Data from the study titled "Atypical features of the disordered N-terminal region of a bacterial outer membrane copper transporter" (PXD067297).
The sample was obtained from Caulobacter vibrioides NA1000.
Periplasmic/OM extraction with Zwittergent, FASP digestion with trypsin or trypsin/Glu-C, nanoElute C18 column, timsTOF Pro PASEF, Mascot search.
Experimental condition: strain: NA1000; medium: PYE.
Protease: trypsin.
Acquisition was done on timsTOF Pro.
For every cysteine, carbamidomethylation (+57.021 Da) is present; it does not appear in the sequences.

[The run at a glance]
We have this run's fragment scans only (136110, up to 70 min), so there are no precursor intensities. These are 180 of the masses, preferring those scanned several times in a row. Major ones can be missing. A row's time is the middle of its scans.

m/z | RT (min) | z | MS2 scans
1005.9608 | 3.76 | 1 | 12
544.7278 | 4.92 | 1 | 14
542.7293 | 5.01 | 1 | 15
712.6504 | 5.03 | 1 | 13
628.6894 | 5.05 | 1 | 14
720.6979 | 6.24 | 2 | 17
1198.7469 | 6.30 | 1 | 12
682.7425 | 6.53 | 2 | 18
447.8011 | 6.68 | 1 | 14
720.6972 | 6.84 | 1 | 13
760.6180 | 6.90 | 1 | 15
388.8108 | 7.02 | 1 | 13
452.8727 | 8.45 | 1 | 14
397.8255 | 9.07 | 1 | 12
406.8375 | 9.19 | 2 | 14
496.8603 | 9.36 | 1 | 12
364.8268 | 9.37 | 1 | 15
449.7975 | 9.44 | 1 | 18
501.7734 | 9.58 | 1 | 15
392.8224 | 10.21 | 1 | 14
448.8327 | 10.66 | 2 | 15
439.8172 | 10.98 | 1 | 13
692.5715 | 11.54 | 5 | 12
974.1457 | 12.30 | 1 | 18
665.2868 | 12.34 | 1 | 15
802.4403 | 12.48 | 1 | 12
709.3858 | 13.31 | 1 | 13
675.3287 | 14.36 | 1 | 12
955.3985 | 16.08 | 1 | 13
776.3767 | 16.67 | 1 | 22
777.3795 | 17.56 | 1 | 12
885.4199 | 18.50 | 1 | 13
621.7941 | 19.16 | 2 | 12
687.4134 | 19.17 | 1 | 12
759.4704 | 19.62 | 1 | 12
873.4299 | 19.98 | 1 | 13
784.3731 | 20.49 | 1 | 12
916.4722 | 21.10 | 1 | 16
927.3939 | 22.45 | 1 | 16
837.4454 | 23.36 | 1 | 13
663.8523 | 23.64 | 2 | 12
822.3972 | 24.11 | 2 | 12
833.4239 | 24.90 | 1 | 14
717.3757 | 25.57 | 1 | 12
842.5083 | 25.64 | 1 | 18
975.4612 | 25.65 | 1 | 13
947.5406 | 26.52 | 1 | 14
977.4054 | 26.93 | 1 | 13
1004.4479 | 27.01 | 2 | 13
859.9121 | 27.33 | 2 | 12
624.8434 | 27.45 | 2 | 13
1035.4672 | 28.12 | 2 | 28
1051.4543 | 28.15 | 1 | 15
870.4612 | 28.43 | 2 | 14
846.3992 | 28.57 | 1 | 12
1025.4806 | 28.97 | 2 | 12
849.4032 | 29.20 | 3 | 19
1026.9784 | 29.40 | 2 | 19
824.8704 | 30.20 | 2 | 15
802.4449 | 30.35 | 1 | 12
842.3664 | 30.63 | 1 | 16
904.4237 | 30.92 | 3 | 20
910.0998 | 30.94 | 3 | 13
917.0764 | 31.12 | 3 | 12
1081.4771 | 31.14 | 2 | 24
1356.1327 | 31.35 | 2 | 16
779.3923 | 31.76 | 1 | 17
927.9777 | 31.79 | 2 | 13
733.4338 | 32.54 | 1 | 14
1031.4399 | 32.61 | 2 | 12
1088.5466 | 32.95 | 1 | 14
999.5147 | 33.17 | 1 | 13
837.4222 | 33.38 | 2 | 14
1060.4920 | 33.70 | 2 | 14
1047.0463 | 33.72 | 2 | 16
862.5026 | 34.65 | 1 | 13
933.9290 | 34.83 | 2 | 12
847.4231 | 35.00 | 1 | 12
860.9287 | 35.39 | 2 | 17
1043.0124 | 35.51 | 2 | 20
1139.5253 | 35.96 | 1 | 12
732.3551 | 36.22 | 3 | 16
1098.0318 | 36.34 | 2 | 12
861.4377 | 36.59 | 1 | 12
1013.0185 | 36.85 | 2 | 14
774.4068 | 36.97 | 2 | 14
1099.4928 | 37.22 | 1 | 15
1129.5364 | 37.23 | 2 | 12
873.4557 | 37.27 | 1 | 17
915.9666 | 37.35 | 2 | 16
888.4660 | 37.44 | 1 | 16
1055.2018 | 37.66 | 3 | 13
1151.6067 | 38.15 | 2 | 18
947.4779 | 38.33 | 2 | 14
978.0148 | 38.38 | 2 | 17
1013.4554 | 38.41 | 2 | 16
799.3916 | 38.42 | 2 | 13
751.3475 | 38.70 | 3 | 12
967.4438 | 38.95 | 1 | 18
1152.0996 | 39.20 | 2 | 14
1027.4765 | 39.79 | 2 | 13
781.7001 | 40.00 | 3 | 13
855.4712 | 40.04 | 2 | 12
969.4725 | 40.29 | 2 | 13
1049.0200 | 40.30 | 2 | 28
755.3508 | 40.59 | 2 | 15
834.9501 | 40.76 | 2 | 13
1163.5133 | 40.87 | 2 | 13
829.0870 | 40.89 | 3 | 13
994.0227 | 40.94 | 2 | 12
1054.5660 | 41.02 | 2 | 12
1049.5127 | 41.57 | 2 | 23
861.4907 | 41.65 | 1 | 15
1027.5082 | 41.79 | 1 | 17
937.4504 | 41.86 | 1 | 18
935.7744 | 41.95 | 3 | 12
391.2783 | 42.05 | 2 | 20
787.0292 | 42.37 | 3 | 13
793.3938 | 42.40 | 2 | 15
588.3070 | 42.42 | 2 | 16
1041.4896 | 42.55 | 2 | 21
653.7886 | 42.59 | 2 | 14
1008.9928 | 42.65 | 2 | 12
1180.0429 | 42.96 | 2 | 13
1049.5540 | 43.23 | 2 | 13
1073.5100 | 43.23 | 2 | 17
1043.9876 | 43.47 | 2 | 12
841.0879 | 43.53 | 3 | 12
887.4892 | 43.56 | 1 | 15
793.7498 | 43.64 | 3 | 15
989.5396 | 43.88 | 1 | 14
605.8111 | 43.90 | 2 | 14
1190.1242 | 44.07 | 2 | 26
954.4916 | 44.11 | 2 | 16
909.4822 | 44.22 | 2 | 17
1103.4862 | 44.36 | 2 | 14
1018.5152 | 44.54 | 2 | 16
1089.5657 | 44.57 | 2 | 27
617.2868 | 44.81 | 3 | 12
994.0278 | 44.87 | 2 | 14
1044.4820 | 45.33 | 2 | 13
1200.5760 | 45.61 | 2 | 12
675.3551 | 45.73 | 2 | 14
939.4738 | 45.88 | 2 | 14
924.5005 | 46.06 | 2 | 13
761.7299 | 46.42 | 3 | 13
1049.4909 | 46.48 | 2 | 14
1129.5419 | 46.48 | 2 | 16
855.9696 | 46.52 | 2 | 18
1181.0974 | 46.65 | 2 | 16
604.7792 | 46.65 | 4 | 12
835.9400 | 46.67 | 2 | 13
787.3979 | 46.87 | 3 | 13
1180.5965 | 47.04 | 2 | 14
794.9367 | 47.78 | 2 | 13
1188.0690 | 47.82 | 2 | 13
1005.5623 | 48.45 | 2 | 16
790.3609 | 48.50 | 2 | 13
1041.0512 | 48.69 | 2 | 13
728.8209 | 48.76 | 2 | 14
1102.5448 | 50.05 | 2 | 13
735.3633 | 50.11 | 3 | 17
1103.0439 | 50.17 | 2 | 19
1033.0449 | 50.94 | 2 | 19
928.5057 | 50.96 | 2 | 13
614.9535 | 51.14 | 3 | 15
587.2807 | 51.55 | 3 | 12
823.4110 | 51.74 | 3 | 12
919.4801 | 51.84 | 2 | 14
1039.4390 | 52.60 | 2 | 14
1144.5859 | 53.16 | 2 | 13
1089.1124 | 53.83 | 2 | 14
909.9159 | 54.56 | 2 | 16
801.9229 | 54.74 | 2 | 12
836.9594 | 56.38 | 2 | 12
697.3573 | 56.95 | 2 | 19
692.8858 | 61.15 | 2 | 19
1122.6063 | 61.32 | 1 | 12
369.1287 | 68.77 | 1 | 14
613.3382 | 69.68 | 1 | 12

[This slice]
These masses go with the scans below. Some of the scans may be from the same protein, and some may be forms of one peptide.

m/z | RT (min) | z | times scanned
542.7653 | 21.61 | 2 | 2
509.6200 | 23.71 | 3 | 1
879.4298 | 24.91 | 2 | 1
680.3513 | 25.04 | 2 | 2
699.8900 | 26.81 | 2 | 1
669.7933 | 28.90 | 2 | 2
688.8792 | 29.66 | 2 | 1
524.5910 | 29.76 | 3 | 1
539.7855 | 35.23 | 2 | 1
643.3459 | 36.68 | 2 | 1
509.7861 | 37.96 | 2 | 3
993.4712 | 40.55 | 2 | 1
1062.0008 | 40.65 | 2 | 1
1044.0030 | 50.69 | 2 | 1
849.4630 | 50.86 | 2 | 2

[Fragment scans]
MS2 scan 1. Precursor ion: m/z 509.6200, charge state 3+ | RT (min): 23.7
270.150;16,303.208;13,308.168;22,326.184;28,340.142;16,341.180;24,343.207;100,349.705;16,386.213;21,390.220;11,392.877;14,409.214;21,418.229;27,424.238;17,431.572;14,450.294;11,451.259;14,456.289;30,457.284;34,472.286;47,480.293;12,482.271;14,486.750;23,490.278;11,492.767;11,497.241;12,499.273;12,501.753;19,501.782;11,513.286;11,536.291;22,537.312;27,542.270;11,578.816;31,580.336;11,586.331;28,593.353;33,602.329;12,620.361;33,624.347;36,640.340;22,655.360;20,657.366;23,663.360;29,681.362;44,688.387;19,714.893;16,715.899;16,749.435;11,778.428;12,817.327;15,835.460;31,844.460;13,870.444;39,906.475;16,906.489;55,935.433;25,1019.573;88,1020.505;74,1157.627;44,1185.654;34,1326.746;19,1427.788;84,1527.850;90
Labelled peaks:
343.21	y3
456.29	y4
593.35	y5
778.43	y7
835.46	y8
418.23	y8²⁺
906.49	y9
1019.57	y10
578.82	y11²⁺
1326.75	y13
1427.79	y14
749.44	b8
536.29	b11²⁺
326.18	y3-NH3
501.78	y10-NH3²⁺
655.36	y13-NH3²⁺
490.28	b5-H2O
Putative IDs: {"VTGLHIAGQGHLPAR": 0.99}
Protein: FAD-dependent dehydrogenase (CCNA_01490, A0A0H3C7H0)

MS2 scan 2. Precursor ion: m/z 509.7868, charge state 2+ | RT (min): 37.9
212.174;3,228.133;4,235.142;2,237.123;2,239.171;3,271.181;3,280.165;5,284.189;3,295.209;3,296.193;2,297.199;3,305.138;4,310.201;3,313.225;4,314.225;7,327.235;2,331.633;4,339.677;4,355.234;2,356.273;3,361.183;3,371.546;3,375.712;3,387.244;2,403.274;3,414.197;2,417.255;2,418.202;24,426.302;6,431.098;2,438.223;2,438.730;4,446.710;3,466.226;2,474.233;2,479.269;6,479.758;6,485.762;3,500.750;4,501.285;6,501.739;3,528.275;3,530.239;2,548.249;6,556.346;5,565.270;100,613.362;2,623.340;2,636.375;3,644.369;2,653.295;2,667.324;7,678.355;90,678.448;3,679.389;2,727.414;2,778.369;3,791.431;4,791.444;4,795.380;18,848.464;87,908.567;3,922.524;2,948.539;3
Labelled peaks:
361.18	y3
418.20	y4
565.27	y5
678.36	y6
339.68	y6²⁺
791.44	y7
848.46	y8
228.13	b3
548.25	y5-NH3
Putative IDs: {"AVGLLFGGER": 0.99}
Protein: LasT-family rRNA methylase (CCNA_02605, A0A0H3CB27)

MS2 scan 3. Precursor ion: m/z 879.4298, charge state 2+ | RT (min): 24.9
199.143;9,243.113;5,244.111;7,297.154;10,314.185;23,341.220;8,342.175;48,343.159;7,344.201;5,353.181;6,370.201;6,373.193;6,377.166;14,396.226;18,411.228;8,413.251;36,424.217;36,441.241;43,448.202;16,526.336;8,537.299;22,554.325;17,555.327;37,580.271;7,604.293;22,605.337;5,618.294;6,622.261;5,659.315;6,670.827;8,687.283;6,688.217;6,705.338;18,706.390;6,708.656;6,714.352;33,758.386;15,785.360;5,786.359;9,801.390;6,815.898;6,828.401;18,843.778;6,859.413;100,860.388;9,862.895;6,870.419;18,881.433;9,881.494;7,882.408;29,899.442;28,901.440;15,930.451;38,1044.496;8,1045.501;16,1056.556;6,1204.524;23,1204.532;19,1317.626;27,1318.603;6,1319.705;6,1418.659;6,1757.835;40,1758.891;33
Labelled peaks:
377.17	y3
448.20	y4
604.29	y6
705.34	y7
859.41	y9
930.45	y10
1044.50	y11
1204.52	y12
1317.63	y13
659.32	y13²⁺
758.39	y15²⁺
243.11	b3
342.18	b4
441.24	b5
554.33	b6
714.35	b7
828.40	b8
899.44	b9
424.22	b5-NH3
537.30	b6-NH3
881.43	b9-H2O
882.41	b9-NH3
413.25	a5
526.34	a6
870.42	p-H2O²⁺
1757.84	p
199.14	internal-VV
343.16	internal-GVAD
Putative IDs: {"AGNVVICNAPGTGVADDK": 0.99}
Protein: Circularly permuted ATP-grasp type 2 protein (CCNA_01674, A0A0H3C758)

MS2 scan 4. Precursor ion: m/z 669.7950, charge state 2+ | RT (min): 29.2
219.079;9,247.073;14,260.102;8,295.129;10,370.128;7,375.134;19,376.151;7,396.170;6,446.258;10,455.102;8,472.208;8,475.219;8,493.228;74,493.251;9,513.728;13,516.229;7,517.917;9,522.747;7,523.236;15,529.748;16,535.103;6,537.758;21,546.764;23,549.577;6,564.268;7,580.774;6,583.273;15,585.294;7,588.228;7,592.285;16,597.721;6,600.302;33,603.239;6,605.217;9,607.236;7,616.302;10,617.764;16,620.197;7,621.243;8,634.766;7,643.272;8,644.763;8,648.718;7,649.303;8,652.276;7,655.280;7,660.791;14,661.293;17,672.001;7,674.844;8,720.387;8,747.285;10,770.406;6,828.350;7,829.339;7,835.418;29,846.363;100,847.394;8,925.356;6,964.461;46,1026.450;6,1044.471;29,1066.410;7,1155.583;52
Labelled peaks:
295.13	y2
396.17	y3
493.23	y4
720.39	y6
835.42	y7
964.46	y8
546.76	y9²⁺
247.07	b2
375.13	b3
747.29	b6
846.36	b7
472.21	b8²⁺
1044.47	b9
522.75	b9²⁺
475.22	y4-H2O
537.76	y9-H2O²⁺
828.35	b7-H2O
829.34	b7-NH3
1026.45	b9-H2O
513.73	b9-H2O²⁺
219.08	a2
660.79	p-H2O²⁺
661.29	p-NH3²⁺
Putative IDs: {"DMQEDKVPTFE": 0.99}
Protein: Argininosuccinate lyase (argH, Q9A683)

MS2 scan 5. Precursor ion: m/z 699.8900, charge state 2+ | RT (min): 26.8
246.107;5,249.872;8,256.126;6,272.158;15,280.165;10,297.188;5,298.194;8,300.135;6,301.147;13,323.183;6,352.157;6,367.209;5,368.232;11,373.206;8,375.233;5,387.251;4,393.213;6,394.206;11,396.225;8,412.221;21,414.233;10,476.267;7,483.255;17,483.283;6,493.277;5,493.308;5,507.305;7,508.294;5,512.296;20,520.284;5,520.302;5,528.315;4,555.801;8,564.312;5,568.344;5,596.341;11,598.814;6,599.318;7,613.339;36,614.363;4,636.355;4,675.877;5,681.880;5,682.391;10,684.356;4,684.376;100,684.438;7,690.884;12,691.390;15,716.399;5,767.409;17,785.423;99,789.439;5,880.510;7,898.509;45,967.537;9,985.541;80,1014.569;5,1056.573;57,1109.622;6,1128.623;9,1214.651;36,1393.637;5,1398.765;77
Labelled peaks:
375.23	y3
512.30	y4
613.34	y5
684.38	y6
785.42	y7
393.21	y7²⁺
898.51	y8
985.54	y9
493.28	y9²⁺
1056.57	y10
564.31	y11²⁺
1214.65	y12
272.16	b3
414.23	b5
767.41	y7-H2O
880.51	y8-H2O
967.54	y9-H2O
520.28	y10-NH3²⁺
555.80	y11-NH3²⁺
598.81	y12-H2O²⁺
599.32	y12-NH3²⁺
396.23	b5-H2O
483.26	b6-H2O
596.34	b7-H2O
690.88	p-H2O²⁺
1398.77	p
373.21	internal-ASIT
691.39	p-H2O²⁺ isotope
Putative IDs: {"ALSAASITATHLSR": 0.99}
Protein: Argininosuccinate lyase (argH, Q9A683)

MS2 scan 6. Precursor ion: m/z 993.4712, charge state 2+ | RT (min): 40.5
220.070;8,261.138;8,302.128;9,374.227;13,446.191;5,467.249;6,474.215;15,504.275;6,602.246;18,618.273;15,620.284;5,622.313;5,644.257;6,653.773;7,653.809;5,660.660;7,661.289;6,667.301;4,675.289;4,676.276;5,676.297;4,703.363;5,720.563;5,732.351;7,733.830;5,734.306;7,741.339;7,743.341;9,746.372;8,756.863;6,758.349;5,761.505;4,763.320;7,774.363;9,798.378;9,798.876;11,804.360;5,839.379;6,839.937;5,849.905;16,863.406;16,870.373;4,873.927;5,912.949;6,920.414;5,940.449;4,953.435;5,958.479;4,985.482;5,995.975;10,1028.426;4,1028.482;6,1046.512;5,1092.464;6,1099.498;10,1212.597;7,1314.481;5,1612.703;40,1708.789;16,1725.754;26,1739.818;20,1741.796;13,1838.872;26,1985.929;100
Labelled peaks:
374.23	y3
804.36	y7
1099.50	y10
1741.80	y16
618.27	b5
675.29	b6
774.36	b7
958.48	b9
1612.70	b15
863.41	b16²⁺
1838.87	b17
1028.48	b10-NH3
733.83	b14-NH3²⁺
1985.93	p
Putative IDs: {"MLMNQGVIASHDGEEILE": 0.99}
Protein: Argininosuccinate lyase (argH, Q9A683)

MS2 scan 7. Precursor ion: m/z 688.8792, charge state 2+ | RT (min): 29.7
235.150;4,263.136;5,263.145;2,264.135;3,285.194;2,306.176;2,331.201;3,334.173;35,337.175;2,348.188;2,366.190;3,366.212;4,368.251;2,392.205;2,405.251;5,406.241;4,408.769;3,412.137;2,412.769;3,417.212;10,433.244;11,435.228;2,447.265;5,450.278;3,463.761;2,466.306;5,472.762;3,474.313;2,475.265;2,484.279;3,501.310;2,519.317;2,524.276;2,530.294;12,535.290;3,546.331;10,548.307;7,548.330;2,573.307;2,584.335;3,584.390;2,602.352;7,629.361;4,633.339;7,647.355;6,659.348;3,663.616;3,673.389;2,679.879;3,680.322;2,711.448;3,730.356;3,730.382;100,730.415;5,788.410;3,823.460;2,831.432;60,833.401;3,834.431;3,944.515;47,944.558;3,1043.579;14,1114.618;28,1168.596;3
Labelled peaks:
633.34	y7
730.38	y8
831.43	y9
944.52	y10
472.76	y10²⁺
1043.58	y11
1114.62	y12
263.14	b2
334.17	b3
433.24	b4
546.33	b5
463.76	y10-H2O²⁺
629.36	b6-H2O
306.18	a3
405.25	a4
679.88	p-H2O²⁺
Putative IDs: {"VYAVLTPAASAASR": 0.90}
Protein: Argininosuccinate lyase (argH, Q9A683)

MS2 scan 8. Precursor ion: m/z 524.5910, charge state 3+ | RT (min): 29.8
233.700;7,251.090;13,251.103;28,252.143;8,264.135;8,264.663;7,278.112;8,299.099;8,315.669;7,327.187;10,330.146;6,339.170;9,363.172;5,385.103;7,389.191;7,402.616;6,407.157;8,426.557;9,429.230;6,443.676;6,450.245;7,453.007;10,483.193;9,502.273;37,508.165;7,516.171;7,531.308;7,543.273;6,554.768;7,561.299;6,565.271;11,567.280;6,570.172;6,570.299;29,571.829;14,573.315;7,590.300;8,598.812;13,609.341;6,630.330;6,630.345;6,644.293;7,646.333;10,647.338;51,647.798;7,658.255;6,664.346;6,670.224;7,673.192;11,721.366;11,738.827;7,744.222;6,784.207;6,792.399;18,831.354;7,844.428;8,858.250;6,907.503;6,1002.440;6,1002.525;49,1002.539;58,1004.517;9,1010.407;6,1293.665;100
Labelled peaks:
450.25	y3
565.27	y4
664.35	y5
721.37	y6
792.40	y7
1002.54	y9
570.30	y10²⁺
598.81	y11²⁺
1293.67	y12
647.34	y12²⁺
646.33	y5-H2O
561.30	y10-H2O²⁺
590.30	y11-NH3²⁺
251.10	a2
389.19	internal-PGHP
502.27	internal-PGHPL
573.32	internal-PGHPLA
Putative IDs: {"DYPGHPLAGVDFQR": 0.99}
Protein: FAD-dependent dehydrogenase (CCNA_01490, A0A0H3C7H0)

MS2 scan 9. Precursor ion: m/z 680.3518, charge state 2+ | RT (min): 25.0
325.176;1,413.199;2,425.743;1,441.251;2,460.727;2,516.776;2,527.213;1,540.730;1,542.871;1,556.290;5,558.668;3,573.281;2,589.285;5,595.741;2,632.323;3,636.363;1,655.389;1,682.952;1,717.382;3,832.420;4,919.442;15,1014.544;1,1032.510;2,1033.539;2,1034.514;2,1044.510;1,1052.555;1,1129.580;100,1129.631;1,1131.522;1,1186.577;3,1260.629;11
Labelled peaks:
589.29	y5
717.38	y6
832.42	y7
919.44	y8
516.78	y9²⁺
1129.58	y10
1260.63	y11
441.25	b4
556.29	y10-H2O²⁺
1052.56	b10-H2O
413.20	internal-PISD
Putative IDs: {"VMPISDKLEGDR": 0.99}
Protein: Tellurium resistance protein terC (CCNA_03796, A0A0H3CD83)

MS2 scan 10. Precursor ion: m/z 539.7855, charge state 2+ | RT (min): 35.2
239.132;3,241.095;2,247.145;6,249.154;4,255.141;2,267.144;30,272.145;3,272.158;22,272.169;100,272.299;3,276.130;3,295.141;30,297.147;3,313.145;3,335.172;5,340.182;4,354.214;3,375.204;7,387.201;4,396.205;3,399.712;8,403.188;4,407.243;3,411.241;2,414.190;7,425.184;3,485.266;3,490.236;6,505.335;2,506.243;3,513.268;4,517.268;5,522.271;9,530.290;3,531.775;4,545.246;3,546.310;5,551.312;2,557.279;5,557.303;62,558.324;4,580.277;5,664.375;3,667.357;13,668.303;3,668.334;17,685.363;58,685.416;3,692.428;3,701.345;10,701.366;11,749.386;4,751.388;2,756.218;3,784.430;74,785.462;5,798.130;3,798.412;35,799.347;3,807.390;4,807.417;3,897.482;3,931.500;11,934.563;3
Labelled peaks:
272.17	y2
387.20	y3
557.30	y5
685.36	y6
784.43	y7
931.50	y8
295.14	b2
522.27	b4
807.42	b7
255.14	y2-NH3
667.36	y6-H2O
668.33	y6-NH3
267.14	a2
247.15	internal-FV
375.20	internal-FVQ
Putative IDs: {"FFVQGIDPR": 0.99}
Protein: Tellurium resistance protein terC (CCNA_03796, A0A0H3CD83)

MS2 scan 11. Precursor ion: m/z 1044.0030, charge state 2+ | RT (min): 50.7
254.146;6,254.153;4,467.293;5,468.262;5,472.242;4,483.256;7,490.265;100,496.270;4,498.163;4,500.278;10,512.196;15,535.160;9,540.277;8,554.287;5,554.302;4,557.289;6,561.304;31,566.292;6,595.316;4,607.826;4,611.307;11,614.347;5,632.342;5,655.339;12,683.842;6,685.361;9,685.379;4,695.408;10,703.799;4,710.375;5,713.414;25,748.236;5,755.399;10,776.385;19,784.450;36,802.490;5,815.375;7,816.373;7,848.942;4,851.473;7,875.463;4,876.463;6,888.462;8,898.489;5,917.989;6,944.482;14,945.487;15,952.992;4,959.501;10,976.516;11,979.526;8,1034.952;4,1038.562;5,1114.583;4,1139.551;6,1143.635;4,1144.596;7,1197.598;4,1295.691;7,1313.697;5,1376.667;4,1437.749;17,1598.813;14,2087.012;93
Labelled peaks:
500.28	y4
888.46	y8
959.50	y9
1143.64	y11
607.83	y12²⁺
535.16	b4
483.26	y4-NH3
2087.01	p
Putative IDs: {"MNECPLGAAALAGSPFPIDR": 0.90}
Protein: Argininosuccinate lyase (argH, Q9A683)

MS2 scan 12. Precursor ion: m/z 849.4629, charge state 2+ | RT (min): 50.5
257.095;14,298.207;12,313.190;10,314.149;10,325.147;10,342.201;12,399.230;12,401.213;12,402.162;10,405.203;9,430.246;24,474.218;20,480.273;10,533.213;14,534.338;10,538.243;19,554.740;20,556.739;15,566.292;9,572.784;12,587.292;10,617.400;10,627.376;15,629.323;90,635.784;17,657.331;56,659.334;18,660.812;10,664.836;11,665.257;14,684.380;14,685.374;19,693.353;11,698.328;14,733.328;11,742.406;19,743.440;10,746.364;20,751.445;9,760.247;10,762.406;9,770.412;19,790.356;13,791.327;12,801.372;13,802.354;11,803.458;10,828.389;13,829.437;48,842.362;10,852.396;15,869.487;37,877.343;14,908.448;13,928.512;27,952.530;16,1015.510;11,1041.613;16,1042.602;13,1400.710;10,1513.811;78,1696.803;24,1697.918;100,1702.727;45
Labelled peaks:
629.32	y5
742.41	y6
829.44	y7
928.51	y8
1041.61	y9
1400.71	y12
1513.81	y13
298.21	b3
657.33	b6
770.41	b7
869.49	b8
402.16	y3-NH3
1697.92	p
Putative IDs: {"IALCQAIVSIPIDER": 0.99}
Protein: LasT-family rRNA methylase (CCNA_02605, A0A0H3CB27)

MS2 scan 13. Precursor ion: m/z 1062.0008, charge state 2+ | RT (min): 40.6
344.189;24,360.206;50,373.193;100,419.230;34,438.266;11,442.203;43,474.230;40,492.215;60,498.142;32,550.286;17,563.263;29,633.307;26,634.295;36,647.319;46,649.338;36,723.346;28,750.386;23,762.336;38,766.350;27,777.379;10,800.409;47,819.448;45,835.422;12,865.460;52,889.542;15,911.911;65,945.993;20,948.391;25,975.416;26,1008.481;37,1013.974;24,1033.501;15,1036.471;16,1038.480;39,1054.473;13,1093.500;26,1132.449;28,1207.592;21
Labelled peaks:
492.22	y4
563.26	y5
634.30	y6
373.19	b4
649.34	b6
750.39	b7
1036.47	b10
1008.48	a10
419.23	internal-AAYL
Putative IDs: {"MVAAYLTGDNLGPDAAAMDAR": 0.80}
Protein: DadA-related amino acid oxidase (CCNA_02414, A0A0H3C908), if the peptide is right

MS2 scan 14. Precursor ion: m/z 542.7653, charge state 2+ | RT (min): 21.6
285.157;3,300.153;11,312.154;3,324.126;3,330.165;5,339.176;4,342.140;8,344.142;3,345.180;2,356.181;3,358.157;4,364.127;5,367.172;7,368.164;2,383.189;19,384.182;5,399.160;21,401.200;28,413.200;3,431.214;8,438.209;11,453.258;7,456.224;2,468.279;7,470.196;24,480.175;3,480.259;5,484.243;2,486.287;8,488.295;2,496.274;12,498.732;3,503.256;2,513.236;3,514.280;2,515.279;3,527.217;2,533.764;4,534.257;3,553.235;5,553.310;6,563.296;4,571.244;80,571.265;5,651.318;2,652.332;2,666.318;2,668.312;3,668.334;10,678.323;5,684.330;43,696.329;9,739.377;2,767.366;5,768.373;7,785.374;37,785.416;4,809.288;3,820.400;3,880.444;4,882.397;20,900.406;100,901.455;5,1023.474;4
Labelled peaks:
342.14	y3
399.16	y4
470.20	y5
571.24	y6
684.33	y7
785.37	y8
900.41	y9
300.15	b3
401.20	b4
514.28	b5
880.44	b9
324.13	y3-H2O
553.24	y6-H2O
666.32	y7-H2O
767.37	y8-H2O
384.18	y8-H2O²⁺
882.40	y9-H2O
383.19	b4-H2O
496.27	b5-H2O
486.29	a5
533.76	p-H2O²⁺
534.26	p-NH3²⁺
312.15	internal-IDT-H2O
330.17	internal-IDT
367.17	internal-TAGH
431.21	internal-DTIT
Putative IDs: {"AIDTITAGHAD": 0.99}
Protein: Amino acid transporter (CCNA_00435, A0A0H3C3Q5)

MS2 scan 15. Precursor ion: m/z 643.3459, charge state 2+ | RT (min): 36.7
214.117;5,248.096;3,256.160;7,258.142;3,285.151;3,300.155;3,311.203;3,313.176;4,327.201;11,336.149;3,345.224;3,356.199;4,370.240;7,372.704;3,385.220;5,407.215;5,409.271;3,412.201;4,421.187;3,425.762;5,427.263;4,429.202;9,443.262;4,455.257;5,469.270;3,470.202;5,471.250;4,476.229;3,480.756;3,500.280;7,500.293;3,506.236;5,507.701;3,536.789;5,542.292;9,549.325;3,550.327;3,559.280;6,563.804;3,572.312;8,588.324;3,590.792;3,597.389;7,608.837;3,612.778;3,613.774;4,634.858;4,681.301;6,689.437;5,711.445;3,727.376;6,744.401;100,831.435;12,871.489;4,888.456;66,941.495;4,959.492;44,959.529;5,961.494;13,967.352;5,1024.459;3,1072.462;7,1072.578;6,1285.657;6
Compared with scan 11, this peptide measures about 801.31 Da lighter. The peaks in common include that scan's y4, y8 and y9.
Labelled peaks:
500.28	y4
744.40	y6
372.70	y6²⁺
831.44	y7
888.46	y8
959.49	y9
1072.58	y10
536.79	y10²⁺
572.31	y11²⁺
214.12	b3
327.20	b4
455.26	b6
542.29	b7
385.22	y3-H2O
727.38	y6-NH3
407.22	y7-H2O²⁺
941.50	y9-H2O
471.25	y9-H2O²⁺
563.80	y11-NH3²⁺
427.26	a6
Putative IDs: {"AAALAGSPFPIDR": 0.99}
Protein: Argininosuccinate lyase (argH, Q9A683)

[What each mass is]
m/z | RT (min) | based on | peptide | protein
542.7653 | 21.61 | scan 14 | AIDTITAGHAD | Amino acid transporter (A0A0H3C3Q5)
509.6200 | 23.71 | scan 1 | VTGLHIAGQGHLPAR | FAD-dependent dehydrogenase (A0A0H3C7H0)
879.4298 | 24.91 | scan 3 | AGNVVICNAPGTGVADDK | Circularly permuted ATP-grasp type 2 protein (A0A0H3C758)
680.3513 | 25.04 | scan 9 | VMPISDKLEGDR | Tellurium resistance protein terC (A0A0H3CD83)
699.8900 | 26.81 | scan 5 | ALSAASITATHLSR | argH
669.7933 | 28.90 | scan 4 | DMQEDKVPTFE | argH
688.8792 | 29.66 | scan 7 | VYAVLTPAASAASR | argH
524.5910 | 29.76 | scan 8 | DYPGHPLAGVDFQR | FAD-dependent dehydrogenase (A0A0H3C7H0)
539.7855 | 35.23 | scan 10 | FFVQGIDPR | Tellurium resistance protein terC (A0A0H3CD83)
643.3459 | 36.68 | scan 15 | AAALAGSPFPIDR | argH
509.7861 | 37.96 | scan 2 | AVGLLFGGER | LasT-family rRNA methylase (A0A0H3CB27)
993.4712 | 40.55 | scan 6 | MLMNQGVIASHDGEEILE | argH
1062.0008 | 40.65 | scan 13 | MVAAYLTGDNLGPDAAAMDAR (uncertain) | DadA-related amino acid oxidase (A0A0H3C908), if the peptide is right
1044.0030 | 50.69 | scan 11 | MNECPLGAAALAGSPFPIDR | argH
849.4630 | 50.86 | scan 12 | IALCQAIVSIPIDER | LasT-family rRNA methylase (A0A0H3CB27)

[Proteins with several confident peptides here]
- Scans 1 and 8: 2 peptides of FAD-dependent dehydrogenase (CCNA_01490, A0A0H3C7H0). These scans cover residues 248-262 and 384-397 of its 546 residues.
- Scans 2 and 12: 2 peptides of LasT-family rRNA methylase (CCNA_02605, A0A0H3CB27). These scans cover residues 116-125 and 133-147 of its 263 residues.
- Scans 4, 5, 6, 7, 11 and 15: 6 peptides of Argininosuccinate lyase (argH, Q9A683). These scans cover residues 41-58, 187-206, 235-248, 317-327 and 419-432 of its 455 residues.
- Scans 9 and 10: 2 peptides of Tellurium resistance protein terC (CCNA_03796, A0A0H3CD83). These scans cover residues 181-201 of its 336 residues.